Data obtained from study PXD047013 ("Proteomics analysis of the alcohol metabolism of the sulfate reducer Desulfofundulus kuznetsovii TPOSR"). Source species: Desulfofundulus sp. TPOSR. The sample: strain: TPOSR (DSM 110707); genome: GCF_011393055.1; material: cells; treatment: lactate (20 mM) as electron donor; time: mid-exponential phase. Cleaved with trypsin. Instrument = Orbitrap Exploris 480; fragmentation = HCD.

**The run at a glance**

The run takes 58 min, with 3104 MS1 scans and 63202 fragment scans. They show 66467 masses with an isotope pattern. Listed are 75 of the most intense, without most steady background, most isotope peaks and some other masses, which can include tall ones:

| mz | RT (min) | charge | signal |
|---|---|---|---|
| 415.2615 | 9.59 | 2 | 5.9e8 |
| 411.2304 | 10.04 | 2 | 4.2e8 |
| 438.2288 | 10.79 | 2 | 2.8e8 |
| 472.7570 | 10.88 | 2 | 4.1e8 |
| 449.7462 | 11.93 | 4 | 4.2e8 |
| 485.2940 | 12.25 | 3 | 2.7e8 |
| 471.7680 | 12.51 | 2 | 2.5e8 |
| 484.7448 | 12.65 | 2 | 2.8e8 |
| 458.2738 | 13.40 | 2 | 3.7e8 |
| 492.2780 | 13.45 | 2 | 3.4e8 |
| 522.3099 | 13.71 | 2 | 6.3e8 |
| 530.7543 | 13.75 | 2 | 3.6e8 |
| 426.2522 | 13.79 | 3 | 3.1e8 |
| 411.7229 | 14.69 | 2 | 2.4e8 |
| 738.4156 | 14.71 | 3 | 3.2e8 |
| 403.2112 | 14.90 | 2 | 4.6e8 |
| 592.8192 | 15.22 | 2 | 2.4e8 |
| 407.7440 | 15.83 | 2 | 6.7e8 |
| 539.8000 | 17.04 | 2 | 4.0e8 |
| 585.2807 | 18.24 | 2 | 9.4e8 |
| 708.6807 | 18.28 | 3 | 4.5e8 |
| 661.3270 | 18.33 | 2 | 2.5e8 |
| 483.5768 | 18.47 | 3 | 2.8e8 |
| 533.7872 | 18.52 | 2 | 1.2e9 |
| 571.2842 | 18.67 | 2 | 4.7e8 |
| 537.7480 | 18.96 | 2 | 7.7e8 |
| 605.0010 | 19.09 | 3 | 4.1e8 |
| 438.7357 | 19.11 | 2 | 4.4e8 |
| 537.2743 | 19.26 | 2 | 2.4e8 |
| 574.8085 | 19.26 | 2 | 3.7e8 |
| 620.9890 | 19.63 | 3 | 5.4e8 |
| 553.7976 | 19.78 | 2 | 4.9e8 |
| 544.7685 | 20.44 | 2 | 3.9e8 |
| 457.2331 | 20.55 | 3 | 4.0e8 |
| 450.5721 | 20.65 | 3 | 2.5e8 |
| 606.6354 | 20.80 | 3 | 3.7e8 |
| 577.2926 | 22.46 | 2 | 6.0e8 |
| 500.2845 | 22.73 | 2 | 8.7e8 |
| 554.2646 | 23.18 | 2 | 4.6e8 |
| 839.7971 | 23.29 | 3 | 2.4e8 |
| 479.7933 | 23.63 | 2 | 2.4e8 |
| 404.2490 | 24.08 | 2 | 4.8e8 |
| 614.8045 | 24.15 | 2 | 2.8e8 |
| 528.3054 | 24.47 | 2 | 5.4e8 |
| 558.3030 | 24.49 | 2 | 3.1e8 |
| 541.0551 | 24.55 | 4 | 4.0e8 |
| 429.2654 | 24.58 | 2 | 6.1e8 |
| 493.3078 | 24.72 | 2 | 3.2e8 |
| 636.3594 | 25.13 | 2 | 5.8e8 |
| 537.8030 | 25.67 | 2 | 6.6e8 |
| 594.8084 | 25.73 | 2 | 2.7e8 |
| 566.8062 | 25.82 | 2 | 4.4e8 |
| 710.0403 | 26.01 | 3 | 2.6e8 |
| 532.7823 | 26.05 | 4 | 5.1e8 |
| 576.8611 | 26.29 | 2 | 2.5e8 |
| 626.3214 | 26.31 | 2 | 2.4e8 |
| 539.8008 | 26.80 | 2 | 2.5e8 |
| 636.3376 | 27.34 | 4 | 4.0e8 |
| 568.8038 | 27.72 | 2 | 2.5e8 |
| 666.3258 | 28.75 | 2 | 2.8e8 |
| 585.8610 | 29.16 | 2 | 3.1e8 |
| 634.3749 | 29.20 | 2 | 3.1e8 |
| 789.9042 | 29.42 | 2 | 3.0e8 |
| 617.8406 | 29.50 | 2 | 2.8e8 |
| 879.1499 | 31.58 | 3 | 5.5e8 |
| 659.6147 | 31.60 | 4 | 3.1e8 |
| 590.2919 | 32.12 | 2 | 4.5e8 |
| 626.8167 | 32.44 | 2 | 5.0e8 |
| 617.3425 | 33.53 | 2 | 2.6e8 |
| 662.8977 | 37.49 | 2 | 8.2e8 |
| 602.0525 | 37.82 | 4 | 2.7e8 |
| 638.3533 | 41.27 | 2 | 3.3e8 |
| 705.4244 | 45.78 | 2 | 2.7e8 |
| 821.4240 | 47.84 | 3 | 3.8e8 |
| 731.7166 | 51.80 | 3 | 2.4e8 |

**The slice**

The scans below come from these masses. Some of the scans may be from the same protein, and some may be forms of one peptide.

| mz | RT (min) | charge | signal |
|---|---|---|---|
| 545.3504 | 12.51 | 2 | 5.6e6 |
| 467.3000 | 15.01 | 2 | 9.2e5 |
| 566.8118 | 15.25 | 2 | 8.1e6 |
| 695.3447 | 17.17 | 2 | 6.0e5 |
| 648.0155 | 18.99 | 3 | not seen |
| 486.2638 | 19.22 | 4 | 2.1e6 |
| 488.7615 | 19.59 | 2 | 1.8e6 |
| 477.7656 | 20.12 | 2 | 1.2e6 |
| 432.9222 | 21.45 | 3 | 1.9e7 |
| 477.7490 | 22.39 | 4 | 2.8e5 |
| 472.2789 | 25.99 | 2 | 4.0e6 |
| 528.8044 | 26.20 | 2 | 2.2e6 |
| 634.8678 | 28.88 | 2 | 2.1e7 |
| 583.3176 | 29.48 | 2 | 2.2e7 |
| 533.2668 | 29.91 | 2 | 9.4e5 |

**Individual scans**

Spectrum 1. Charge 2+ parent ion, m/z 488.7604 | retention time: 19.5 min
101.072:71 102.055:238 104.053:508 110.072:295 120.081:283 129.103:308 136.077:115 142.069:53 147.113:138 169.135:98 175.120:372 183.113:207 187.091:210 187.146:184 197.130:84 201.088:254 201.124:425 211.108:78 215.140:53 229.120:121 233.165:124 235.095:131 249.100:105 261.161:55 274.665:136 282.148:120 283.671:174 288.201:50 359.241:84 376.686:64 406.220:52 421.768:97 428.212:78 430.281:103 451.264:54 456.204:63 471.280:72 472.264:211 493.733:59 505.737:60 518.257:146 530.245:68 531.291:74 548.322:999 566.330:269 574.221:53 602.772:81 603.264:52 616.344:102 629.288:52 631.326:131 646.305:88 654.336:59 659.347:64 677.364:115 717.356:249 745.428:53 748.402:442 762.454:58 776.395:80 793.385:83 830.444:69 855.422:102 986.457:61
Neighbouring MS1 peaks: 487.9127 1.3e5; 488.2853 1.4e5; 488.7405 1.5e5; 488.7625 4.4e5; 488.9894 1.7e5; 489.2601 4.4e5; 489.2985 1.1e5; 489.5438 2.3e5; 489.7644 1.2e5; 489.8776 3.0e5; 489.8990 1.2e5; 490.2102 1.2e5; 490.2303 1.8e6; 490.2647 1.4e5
First choice: EVAEPYIR [confident, 99%]
From: Uridylate kinase (pyrH, A0A1M6B361, Desulfofundulus thermosubterraneus)
Fragment matches: 175.120 [y1 +R], 288.201 [y2 +I], 451.264 [y3 +Y], 548.322 [y4 +P], 274.665 [y4++], 677.364 [y5 +E], 748.402 [y6 +A], 229.120 [b2 +EV], 531.291 [y4-NH3], 830.444 [y7-NH3], 211.108 [b2-H2O], 282.148 [b3-H2O], 102.055 [a1], 201.124 [a2], 136.077 [immonium Y]

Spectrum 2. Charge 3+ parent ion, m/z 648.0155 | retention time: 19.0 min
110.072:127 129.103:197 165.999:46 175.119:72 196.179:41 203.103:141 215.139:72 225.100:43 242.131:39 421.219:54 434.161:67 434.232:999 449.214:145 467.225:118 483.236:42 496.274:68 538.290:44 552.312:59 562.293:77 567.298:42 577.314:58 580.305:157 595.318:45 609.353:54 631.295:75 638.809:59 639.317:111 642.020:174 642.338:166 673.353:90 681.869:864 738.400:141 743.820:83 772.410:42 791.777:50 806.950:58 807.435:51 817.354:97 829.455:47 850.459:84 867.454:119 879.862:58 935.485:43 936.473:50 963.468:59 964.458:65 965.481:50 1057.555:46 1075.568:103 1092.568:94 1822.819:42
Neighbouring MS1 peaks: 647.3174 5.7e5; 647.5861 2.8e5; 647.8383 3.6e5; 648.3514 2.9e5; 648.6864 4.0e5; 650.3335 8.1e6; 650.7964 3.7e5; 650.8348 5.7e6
First choice: ELSHLPVIADPSHGTGRR [fairly confident, 90%]
From: 3-deoxy-D-arabinoheptulosonate-7-phosphate synthase (SAMN02745219_02015, A0A1M6HH68, Desulfofundulus thermosubterraneus)
Fragment matches: 175.119 [y1 +R], 867.454 [y8], 434.232 [y8++], 681.869 [y13++], 738.400 [y14++ +L], 806.950 [y15++ +H], 850.459 [y16++ +S], 467.225 [b4], 580.305 [b5 +L], 1075.568 [b10], 538.290 [b10++], 964.458 [y9-H2O], 483.236 [y9-NH3++], 673.353 [y13-NH3++], 449.214 [b4-H2O], 562.293 [b5-H2O], 1057.555 [b10-H2O], 215.139 [a2], 552.312 [a5], 642.020 [parent-H2O+++], 642.338 [parent-NH3+++], 225.100 [internal-SH], 496.274 [internal-PVIAD], 110.072 [immonium H]

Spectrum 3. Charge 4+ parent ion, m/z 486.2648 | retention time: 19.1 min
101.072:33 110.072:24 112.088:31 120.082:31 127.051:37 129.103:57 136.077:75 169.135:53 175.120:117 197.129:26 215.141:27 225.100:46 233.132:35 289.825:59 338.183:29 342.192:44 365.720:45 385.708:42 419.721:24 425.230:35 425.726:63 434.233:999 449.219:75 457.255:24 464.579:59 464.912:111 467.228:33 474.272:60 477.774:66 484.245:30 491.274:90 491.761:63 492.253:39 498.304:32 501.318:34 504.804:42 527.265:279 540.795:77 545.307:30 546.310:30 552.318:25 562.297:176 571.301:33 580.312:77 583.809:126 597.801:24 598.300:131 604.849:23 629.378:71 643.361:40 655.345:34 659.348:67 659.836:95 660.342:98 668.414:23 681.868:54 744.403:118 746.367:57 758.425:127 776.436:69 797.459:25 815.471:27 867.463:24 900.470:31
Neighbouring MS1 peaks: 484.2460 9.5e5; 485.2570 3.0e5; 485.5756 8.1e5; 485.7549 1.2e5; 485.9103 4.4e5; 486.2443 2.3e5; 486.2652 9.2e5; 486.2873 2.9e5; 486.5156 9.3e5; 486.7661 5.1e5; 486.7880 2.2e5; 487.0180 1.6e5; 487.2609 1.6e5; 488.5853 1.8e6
The same neutral mass as scan 2, at another charge and at about the same time. The peaks in common include scan 2's b4, b5, y1, y8, y8++ and y13++.
First choice: ELSHLPVIADPSHGTGRR [confident, 99%]
From: 3-deoxy-D-arabinoheptulosonate-7-phosphate synthase (SAMN02745219_02015, A0A1M6HH68, Desulfofundulus thermosubterraneus)
Fragment matches: 175.120 [y1 +R], 546.310 [y5], 342.192 [y6++ +H], 385.708 [y7++ +S], 867.463 [y8 +P], 434.233 [y8++], 289.825 [y8+++], 527.265 [y10++ +AD], 583.809 [y11++ +I], 681.868 [y13++ +PV], 467.228 [b4], 580.312 [b5 +L], 776.436 [b7 +PV], 425.230 [y8-H2O++], 425.726 [y8-NH3++], 449.219 [b4-H2O], 562.297 [b5-H2O], 659.348 [b6-H2O], 758.425 [b7-H2O], 215.141 [a2], 552.318 [a5], 169.135 [internal-PV-CO], 197.129 [internal-PV], 225.100 [internal-SH], 338.183 [internal-LSH], 110.072 [immonium H], 112.088 [immonium R-NH3]

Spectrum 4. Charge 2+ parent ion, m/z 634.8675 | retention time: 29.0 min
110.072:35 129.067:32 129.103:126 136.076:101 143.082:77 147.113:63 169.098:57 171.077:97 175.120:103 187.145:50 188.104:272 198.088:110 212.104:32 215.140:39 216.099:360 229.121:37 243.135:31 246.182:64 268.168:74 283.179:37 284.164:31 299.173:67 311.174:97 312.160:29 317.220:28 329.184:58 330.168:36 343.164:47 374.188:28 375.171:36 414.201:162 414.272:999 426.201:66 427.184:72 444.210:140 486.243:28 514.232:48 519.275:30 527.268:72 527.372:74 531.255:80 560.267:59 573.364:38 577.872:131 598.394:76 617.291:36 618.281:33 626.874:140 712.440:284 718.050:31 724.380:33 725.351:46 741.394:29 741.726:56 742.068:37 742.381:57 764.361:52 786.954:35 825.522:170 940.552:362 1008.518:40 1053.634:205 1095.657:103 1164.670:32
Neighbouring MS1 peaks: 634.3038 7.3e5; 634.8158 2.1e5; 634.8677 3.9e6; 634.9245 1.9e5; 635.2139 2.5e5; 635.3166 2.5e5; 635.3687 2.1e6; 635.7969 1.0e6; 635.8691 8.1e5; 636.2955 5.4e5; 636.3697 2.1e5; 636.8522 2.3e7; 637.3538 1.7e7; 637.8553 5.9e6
First choice: NTLDINAIPAVK [confident, 99%]
From: 3-deoxy-D-arabinoheptulosonate-7-phosphate synthase (SAMN02745219_02015, A0A1M6HH68, Desulfofundulus thermosubterraneus)
Fragment matches: 147.113 [y1 +K], 246.182 [y2 +V], 317.220 [y3 +A], 414.272 [y4 +P], 598.394 [y6 +AI], 712.440 [y7 +N], 825.522 [y8 +I], 940.552 [y9 +D], 1053.634 [y10 +L], 216.099 [b2 +NT], 329.184 [b3 +L], 444.210 [b4 +D], 742.381 [b7 +INA], 129.103 [y1-H2O], 198.088 [b2-H2O], 311.174 [b3-H2O], 312.160 [b3-NH3], 426.201 [b4-H2O], 427.184 [b4-NH3], 725.351 [b7-NH3], 188.104 [a2], 169.098 [internal-PA], 187.145 [internal-TL-CO], 215.140 [internal-TL], 229.121 [internal-LD], 268.168 [internal-PAV], 299.173 [internal-INA], 330.168 [internal-TLD], 343.164 [internal-DIN], 414.201 [internal-DINA]

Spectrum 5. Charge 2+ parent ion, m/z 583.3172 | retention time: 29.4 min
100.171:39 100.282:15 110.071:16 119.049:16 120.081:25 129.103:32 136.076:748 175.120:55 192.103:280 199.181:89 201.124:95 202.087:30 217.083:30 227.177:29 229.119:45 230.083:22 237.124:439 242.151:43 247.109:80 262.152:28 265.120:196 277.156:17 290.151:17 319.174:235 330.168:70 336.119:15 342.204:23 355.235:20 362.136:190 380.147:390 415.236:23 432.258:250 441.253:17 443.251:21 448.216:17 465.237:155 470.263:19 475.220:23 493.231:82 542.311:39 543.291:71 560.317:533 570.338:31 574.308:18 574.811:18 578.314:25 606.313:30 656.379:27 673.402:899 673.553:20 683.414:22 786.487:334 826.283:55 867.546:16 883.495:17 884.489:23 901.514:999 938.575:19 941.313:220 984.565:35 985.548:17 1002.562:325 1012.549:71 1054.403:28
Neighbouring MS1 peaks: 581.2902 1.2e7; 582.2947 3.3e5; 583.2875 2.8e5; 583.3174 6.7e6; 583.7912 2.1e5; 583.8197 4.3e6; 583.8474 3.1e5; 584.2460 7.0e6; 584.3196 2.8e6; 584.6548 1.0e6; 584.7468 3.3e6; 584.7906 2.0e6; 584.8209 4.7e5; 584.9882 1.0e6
First choice: YTDILQIGSR [confident, 99%]
From: 3-deoxy-D-arabinoheptulosonate-7-phosphate synthase (SAMN02745219_02015, A0A1M6HH68, Desulfofundulus thermosubterraneus)
Fragment matches: 175.120 [y1 +R], 262.152 [y2 +S], 319.174 [y3 +G], 432.258 [y4 +I], 560.317 [y5 +Q], 673.402 [y6 +L], 786.487 [y7 +I], 901.514 [y8 +D], 1002.562 [y9 +T], 265.120 [b2 +YT], 380.147 [b3 +D], 493.231 [b4 +I], 606.313 [b5 +L], 415.236 [y4-NH3], 542.311 [y5-H2O], 543.291 [y5-NH3], 656.379 [y6-NH3], 883.495 [y8-H2O], 884.489 [y8-NH3], 247.109 [b2-H2O], 362.136 [b3-H2O], 475.220 [b4-H2O], 237.124 [a2], 465.237 [a4], 574.308 [parent-H2O++], 199.181 [internal-IL-CO], 201.124 [internal-DI-CO], 217.083 [internal-TD], 227.177 [internal-IL], 229.119 [internal-DI], 242.151 [internal-LQ], 330.168 [internal-TDI], 342.204 [internal-DIL], 355.235 [internal-ILQ], 443.251 [internal-TDIL], 470.263 [internal-DILQ], 136.076 [immonium Y], 574.811 [parent-H2O++ 13C]

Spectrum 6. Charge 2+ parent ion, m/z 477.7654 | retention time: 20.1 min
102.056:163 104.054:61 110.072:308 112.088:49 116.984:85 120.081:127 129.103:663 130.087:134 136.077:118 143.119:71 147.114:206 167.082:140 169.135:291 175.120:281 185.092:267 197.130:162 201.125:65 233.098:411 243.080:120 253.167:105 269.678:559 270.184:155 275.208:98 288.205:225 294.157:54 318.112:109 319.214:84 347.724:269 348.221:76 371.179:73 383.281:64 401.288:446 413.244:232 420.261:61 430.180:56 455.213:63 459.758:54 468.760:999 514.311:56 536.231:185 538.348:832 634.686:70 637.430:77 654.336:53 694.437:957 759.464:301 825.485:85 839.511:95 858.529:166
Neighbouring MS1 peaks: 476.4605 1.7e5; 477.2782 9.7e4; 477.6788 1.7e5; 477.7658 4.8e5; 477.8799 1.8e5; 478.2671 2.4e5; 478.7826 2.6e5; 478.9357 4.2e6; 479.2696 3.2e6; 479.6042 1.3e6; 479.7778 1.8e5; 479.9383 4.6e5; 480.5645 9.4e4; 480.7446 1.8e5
First choice: EMGVHILR [confident, 99%]
From: 3-deoxy-D-arabinoheptulosonate-7-phosphate synthase (SAMN02745219_02015, A0A1M6HH68, Desulfofundulus thermosubterraneus)
Fragment matches: 175.120 [y1 +R], 288.205 [y2 +L], 401.288 [y3 +I], 538.348 [y4 +H], 269.678 [y4++], 319.214 [y5++ +V], 694.437 [y6 +G], 347.724 [y6++], 825.485 [y7 +M], 413.244 [y7++], 318.112 [b3 +EMG], 383.281 [y3-H2O], 243.080 [b2-H2O], 536.231 [b5-H2O], 102.056 [a1], 233.098 [a2], 468.760 [parent-H2O++], 294.157 [internal-GVH], 104.054 [immonium M], 110.072 [immonium H], 112.088 [immonium R-NH3]

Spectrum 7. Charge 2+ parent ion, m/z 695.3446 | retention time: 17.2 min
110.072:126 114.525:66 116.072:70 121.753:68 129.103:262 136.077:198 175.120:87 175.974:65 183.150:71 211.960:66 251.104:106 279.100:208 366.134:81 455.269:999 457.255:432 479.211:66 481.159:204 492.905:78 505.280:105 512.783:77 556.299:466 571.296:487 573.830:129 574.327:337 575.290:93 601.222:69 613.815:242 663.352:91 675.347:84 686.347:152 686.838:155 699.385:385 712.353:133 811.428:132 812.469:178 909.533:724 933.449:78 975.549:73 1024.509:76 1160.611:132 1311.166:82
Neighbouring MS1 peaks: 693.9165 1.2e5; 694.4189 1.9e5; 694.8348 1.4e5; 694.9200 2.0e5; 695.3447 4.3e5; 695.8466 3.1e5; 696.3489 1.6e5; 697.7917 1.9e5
First choice: YDSDPLKNPNAR [confident, 99%]
From: Uridylate kinase (pyrH, A0A1M6B361, Desulfofundulus thermosubterraneus)
Fragment matches: 175.120 [y1 +R], 457.255 [y4 +PNA], 571.296 [y5 +N], 699.385 [y6 +K], 812.469 [y7 +L], 909.533 [y8 +P], 455.269 [y8++], 512.783 [y9++ +D], 556.299 [y10++ +S], 613.815 [y11++ +D], 279.100 [b2 +YD], 366.134 [b3 +S], 481.159 [b4 +D], 933.449 [b8], 251.104 [a2], 686.347 [parent-H2O++], 686.838 [parent-NH3++], 136.077 [immonium Y]

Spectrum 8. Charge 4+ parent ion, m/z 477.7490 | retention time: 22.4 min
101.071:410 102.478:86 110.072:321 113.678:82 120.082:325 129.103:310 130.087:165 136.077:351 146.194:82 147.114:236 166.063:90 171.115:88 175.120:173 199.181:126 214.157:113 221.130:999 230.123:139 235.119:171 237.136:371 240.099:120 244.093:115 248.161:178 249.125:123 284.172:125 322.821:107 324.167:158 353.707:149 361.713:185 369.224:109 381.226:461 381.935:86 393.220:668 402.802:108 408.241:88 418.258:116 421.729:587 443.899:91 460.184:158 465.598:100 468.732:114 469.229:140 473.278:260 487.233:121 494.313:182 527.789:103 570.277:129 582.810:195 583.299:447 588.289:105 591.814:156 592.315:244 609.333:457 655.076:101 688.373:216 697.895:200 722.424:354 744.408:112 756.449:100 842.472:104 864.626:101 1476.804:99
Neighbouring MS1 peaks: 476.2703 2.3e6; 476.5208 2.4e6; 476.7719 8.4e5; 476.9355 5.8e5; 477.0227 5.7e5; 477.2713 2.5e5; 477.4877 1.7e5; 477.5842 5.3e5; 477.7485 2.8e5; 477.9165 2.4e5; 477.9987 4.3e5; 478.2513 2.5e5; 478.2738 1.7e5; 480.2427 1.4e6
First choice: no peptide assigned

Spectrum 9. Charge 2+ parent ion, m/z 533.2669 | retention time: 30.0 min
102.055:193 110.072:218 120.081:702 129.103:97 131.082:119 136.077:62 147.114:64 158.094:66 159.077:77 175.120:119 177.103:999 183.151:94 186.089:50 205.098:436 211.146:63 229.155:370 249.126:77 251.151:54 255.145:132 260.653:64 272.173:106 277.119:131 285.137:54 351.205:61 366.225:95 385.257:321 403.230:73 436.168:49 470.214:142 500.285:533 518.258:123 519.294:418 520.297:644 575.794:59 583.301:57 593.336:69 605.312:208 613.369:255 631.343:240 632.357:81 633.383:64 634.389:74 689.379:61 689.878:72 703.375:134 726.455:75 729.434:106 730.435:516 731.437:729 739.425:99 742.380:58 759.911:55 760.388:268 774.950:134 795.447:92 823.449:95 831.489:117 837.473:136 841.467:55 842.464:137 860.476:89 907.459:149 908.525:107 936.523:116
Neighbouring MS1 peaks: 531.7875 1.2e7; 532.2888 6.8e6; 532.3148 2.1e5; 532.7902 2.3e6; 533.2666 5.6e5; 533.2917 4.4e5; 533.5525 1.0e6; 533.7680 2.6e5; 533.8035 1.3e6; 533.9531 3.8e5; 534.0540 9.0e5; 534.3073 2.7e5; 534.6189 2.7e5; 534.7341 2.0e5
First choice: SAFEIDLDR [confident, 99%]
From: Transposase, IS4 family (SAMN02745219_03493, A0A1M6MPD2, Desulfofundulus thermosubterraneus)
Fragment matches: 175.120 [y1 +R], 403.230 [y3 +LD], 518.258 [y4 +D], 631.343 [y5 +I], 760.388 [y6 +E], 907.459 [y7 +F], 159.077 [b2 +SA], 158.094 [y1-NH3], 742.380 [y6-H2O], 131.082 [a2], 102.055 [immonium E], 120.081 [immonium F]

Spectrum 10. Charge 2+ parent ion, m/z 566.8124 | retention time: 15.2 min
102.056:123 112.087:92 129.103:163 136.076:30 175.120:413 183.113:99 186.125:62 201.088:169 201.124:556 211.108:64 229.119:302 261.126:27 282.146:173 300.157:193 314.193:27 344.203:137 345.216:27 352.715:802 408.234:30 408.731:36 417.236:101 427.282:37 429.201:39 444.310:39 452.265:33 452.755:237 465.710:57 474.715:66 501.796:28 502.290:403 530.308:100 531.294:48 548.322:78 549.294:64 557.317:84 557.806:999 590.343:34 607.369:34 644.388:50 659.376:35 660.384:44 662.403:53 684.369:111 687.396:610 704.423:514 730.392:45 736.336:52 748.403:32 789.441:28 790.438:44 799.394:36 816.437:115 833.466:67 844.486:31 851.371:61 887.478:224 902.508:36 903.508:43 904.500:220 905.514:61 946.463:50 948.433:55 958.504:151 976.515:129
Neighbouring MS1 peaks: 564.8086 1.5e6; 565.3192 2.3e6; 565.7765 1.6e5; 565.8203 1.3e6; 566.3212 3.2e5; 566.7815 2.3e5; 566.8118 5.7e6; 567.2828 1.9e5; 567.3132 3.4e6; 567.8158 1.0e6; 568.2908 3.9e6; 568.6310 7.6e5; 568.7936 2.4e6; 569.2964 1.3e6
Compared with scan 1, this peptide measures about 156.10 Da heavier. Recurring here: scan 1's b2 and y1. Shifted by that mass, divided by the ion's charge: scan 1's y2 to 444.310 (y3 here), y3 to 607.369 (y4 here), y4 to 704.423 (y5 here), y4++ to 352.715 (y5++ here), y5 to 833.466 (y6 here).
First choice: EVAEPYIRR [confident, 99%]
From: Uridylate kinase (pyrH, A0A1M6B361, Desulfofundulus thermosubterraneus)
Fragment matches: 175.120 [y1 +R], 444.310 [y3 +IR], 607.369 [y4 +Y], 704.423 [y5 +P], 352.715 [y5++], 833.466 [y6 +E], 417.236 [y6++], 904.500 [y7 +A], 452.755 [y7++], 502.290 [y8++ +V], 229.119 [b2 +EV], 300.157 [b3 +A], 429.201 [b4 +E], 958.504 [b8], 314.193 [y2-NH3], 427.282 [y3-NH3], 590.343 [y4-NH3], 687.396 [y5-NH3], 344.203 [y5-NH3++], 816.437 [y6-NH3], 408.234 [y6-H2O++], 887.478 [y7-NH3], 211.108 [b2-H2O], 282.146 [b3-H2O], 102.056 [a1], 201.124 [a2], 557.806 [parent-H2O++], 201.088 [internal-AE], 261.126 [internal-PY], 530.308 [internal-PYIR], 112.087 [immonium R-NH3], 136.076 [immonium Y]

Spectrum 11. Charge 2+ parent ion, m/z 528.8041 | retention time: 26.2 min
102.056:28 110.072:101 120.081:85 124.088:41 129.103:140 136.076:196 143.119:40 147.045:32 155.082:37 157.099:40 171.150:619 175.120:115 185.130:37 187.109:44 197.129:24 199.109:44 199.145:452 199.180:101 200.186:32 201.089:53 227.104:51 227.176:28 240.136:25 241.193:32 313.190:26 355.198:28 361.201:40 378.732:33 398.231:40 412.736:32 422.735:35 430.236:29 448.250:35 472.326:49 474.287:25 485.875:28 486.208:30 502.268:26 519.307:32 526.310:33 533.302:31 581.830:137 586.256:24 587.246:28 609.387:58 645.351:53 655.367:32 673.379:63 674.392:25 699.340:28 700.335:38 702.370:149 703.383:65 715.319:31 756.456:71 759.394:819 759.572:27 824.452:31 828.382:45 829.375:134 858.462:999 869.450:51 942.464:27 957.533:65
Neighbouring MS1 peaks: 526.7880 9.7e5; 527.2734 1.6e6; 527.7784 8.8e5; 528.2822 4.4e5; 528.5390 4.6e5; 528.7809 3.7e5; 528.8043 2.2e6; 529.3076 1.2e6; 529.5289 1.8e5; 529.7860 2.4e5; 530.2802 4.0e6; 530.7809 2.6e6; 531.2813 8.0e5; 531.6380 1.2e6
First choice: VVVGGGNIWR [confident, 99%]
From: Uridylate kinase (pyrH, A0A1M6B361, Desulfofundulus thermosubterraneus)
Fragment matches: 175.120 [y1 +R], 361.201 [y2 +W], 474.287 [y3 +I], 645.351 [y5 +GN], 702.370 [y6 +G], 759.394 [y7 +G], 858.462 [y8 +V], 957.533 [y9 +V], 199.145 [b2 +VV], 171.150 [a2], 129.103 [internal-VG-CO], 157.099 [internal-VG], 313.190 [internal-VVGG]

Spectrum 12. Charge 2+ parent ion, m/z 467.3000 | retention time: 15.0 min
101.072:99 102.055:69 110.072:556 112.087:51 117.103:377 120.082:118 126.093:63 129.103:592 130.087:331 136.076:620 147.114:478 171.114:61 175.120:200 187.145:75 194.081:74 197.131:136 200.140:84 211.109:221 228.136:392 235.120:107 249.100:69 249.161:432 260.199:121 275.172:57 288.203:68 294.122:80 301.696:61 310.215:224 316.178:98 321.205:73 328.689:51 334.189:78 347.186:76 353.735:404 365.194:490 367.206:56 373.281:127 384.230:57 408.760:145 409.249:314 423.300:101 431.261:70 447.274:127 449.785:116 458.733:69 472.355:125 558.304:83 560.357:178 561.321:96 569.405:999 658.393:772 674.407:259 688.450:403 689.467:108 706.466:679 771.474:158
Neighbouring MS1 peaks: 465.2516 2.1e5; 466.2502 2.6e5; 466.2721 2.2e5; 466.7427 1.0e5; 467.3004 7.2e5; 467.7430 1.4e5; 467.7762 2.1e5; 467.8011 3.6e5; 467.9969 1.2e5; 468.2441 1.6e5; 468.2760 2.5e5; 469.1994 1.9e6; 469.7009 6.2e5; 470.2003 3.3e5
First choice: VQHPVLLK [confident, 99%]
From: 3-deoxy-D-arabinoheptulosonate-7-phosphate synthase (SAMN02745219_02015, A0A1M6HH68, Desulfofundulus thermosubterraneus)
Fragment matches: 147.114 [y1 +K], 260.199 [y2 +L], 373.281 [y3 +L], 472.355 [y4 +V], 569.405 [y5 +P], 706.466 [y6 +H], 353.735 [y6++], 228.136 [b2 +VQ], 365.194 [b3 +H], 561.321 [b5 +PV], 674.407 [b6 +L], 129.103 [y1-H2O], 130.087 [y1-NH3], 409.249 [y7-NH3++], 211.109 [b2-NH3], 347.186 [b3-H2O], 200.140 [a2], 197.131 [internal-PV], 235.120 [internal-HP], 310.215 [internal-PVL], 334.189 [internal-HPV], 423.300 [internal-PVLL], 447.274 [internal-HPVL], 101.072 [immonium Q], 110.072 [immonium H]

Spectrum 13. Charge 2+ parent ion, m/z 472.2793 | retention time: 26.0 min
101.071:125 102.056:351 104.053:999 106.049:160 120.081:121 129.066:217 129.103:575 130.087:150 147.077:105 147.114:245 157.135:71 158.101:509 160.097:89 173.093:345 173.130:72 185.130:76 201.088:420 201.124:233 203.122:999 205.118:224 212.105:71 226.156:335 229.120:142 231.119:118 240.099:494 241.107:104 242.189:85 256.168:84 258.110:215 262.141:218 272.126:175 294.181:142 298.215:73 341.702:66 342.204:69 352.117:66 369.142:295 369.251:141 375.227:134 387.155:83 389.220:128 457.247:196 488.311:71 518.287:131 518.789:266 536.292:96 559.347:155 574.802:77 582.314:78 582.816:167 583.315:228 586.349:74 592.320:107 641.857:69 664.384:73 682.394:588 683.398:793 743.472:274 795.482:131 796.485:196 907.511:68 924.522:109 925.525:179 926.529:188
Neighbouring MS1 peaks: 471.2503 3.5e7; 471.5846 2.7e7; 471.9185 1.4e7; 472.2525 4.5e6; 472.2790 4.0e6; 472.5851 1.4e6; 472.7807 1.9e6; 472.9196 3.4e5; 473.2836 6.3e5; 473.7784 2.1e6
First choice: AEALALIKD [fairly confident, 90%]
From: GTP cyclohydrolase 1 (folE, A0A1M6DG92, Desulfofundulus thermosubterraneus)
Fragment matches: 262.141 [y2 +KD], 375.227 [y3 +I], 488.311 [y4 +L], 559.347 [y5 +A], 743.472 [y7 +AL], 201.088 [b2 +AE], 272.126 [b3 +A], 173.093 [a2], 102.056 [immonium E]
Probably mixed in: MVEQELPKYFK (3+), giving 147.114 [y1], 231.119 [b2], 294.181 [y2], 457.247 [y3], 682.394 [y5], 795.482 [y6], 924.522 [y7]

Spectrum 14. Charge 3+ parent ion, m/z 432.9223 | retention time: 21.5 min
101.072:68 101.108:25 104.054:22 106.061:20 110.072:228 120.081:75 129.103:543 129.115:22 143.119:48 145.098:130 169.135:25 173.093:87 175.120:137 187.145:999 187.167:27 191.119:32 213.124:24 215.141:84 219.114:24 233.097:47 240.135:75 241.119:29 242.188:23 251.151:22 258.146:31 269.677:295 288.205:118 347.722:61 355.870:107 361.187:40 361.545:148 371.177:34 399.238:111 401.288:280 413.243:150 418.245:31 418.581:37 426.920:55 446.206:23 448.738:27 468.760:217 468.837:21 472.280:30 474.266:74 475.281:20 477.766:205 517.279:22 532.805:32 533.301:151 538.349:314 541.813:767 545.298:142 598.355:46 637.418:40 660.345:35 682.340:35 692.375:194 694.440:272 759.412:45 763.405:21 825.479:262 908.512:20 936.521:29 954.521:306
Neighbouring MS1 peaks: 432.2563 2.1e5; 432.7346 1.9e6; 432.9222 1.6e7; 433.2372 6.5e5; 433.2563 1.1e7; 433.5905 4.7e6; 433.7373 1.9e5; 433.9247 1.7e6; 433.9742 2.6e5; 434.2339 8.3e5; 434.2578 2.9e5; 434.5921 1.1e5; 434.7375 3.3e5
Compared with scan 6, the neutral mass is about 342.23 Da heavier. Shared peaks include that scan's y2, y3, y4, y4++, y6, y6++, y7 and y7++. Moved by the same mass: scan 6's b3 to 660.345 (b6 here).
First choice: TLKEMGVHILR [confident, 99%]
From: 3-deoxy-D-arabinoheptulosonate-7-phosphate synthase (SAMN02745219_02015, A0A1M6HH68, Desulfofundulus thermosubterraneus)
Fragment matches: 175.120 [y1 +R], 288.205 [y2 +L], 401.288 [y3 +I], 538.349 [y4 +H], 269.677 [y4++], 637.418 [y5 +V], 694.440 [y6 +G], 347.722 [y6++], 825.479 [y7 +M], 413.243 [y7++], 954.521 [y8 +E], 477.766 [y8++], 541.813 [y9++ +K], 361.545 [y9+++], 598.355 [y10++ +L], 399.238 [y10+++], 215.141 [b2 +TL], 472.280 [b4 +KE], 660.345 [b6 +MG], 759.412 [b7 +V], 448.738 [b8++ +H], 936.521 [y8-H2O], 468.760 [y8-H2O++], 532.805 [y9-H2O++], 533.301 [y9-NH3++], 187.145 [a2], 426.920 [parent-H2O+++], 240.135 [internal-KE-H2O], 242.188 [internal-LK], 251.151 [internal-HI], 258.146 [internal-KE], 446.206 [internal-KEMG], 101.108 [immonium K], 104.054 [immonium M], 110.072 [immonium H], 129.115 [immonium R]

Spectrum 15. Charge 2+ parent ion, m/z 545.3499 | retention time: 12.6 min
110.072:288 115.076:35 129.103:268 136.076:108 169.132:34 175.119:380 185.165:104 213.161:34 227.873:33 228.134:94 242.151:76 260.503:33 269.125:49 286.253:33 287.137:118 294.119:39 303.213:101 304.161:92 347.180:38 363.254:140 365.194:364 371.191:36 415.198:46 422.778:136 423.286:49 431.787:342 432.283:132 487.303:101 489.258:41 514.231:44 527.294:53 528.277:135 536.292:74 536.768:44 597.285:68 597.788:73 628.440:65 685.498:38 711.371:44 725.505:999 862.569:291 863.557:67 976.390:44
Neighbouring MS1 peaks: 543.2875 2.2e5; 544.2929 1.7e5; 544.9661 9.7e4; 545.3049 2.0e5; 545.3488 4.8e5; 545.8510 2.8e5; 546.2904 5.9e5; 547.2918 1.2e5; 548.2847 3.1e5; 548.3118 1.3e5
Compared with scan 12, this peptide measures about 156.10 Da heavier. Shared peaks include that scan's b2 and b3. Shifted by that mass, divided by the ion's charge: that scan's y1 to 303.213 (y2 here), y4 to 628.440 (y5 here), y5 to 725.505 (y6 here), y6 to 862.569 (y7 here), y6++ to 431.787 (y7++ here).
First choice: VQHPVLLKR [confident, 99%]
From: 3-deoxy-D-arabinoheptulosonate-7-phosphate synthase (SAMN02745219_02015, A0A1M6HH68, Desulfofundulus thermosubterraneus)
Fragment matches: 175.119 [y1 +R], 303.213 [y2 +K], 628.440 [y5 +VLL], 725.505 [y6 +P], 363.254 [y6++], 862.569 [y7 +H], 431.787 [y7++], 228.134 [b2 +VQ], 365.194 [b3 +H], 487.303 [y8-NH3++], 347.180 [b3-H2O], 185.165 [internal-VL-CO], 213.161 [internal-VL], 110.072 [immonium H]

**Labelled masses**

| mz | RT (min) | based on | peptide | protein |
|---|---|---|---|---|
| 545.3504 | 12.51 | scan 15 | VQHPVLLKR | 3-deoxy-D-arabinoheptulosonate-7-phosphate synthase (A0A1M6HH68) |
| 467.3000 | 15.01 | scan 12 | VQHPVLLK | 3-deoxy-D-arabinoheptulosonate-7-phosphate synthase (A0A1M6HH68) |
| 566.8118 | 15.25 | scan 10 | EVAEPYIRR | pyrH |
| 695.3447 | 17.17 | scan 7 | YDSDPLKNPNAR | pyrH |
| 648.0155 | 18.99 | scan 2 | ELSHLPVIADPSHGTGRR | 3-deoxy-D-arabinoheptulosonate-7-phosphate synthase (A0A1M6HH68) |
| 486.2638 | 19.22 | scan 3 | ELSHLPVIADPSHGTGRR | 3-deoxy-D-arabinoheptulosonate-7-phosphate synthase (A0A1M6HH68) |
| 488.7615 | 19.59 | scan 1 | EVAEPYIR | pyrH |
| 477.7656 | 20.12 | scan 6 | EMGVHILR | 3-deoxy-D-arabinoheptulosonate-7-phosphate synthase (A0A1M6HH68) |
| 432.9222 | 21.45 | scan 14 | TLKEMGVHILR | 3-deoxy-D-arabinoheptulosonate-7-phosphate synthase (A0A1M6HH68) |
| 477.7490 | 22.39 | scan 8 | unknown | - |
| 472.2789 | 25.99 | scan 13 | AEALALIKD | folE |
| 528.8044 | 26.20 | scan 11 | VVVGGGNIWR | pyrH |
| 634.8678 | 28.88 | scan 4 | NTLDINAIPAVK | 3-deoxy-D-arabinoheptulosonate-7-phosphate synthase (A0A1M6HH68) |
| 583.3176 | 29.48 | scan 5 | YTDILQIGSR | 3-deoxy-D-arabinoheptulosonate-7-phosphate synthase (A0A1M6HH68) |
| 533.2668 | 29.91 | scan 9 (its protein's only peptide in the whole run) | SAFEIDLDR | Transposase, IS4 family (A0A1M6MPD2) (rests on one peptide) |

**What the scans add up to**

- Scans 1, 7, 10 and 11: 4 peptides of Uridylate kinase (pyrH, A0A1M6B361, Desulfofundulus thermosubterraneus). These scans cover residues 51-60, 110-118 and 169-180 of its 243 residues.
- Scans 2, 3, 4, 5, 6, 12, 14 and 15: 7 peptides of 3-deoxy-D-arabinoheptulosonate-7-phosphate synthase (SAMN02745219_02015, A0A1M6HH68, Desulfofundulus thermosubterraneus). These scans cover residues 51-61, 112-121, 135-143 and 183-212 of its 273 residues.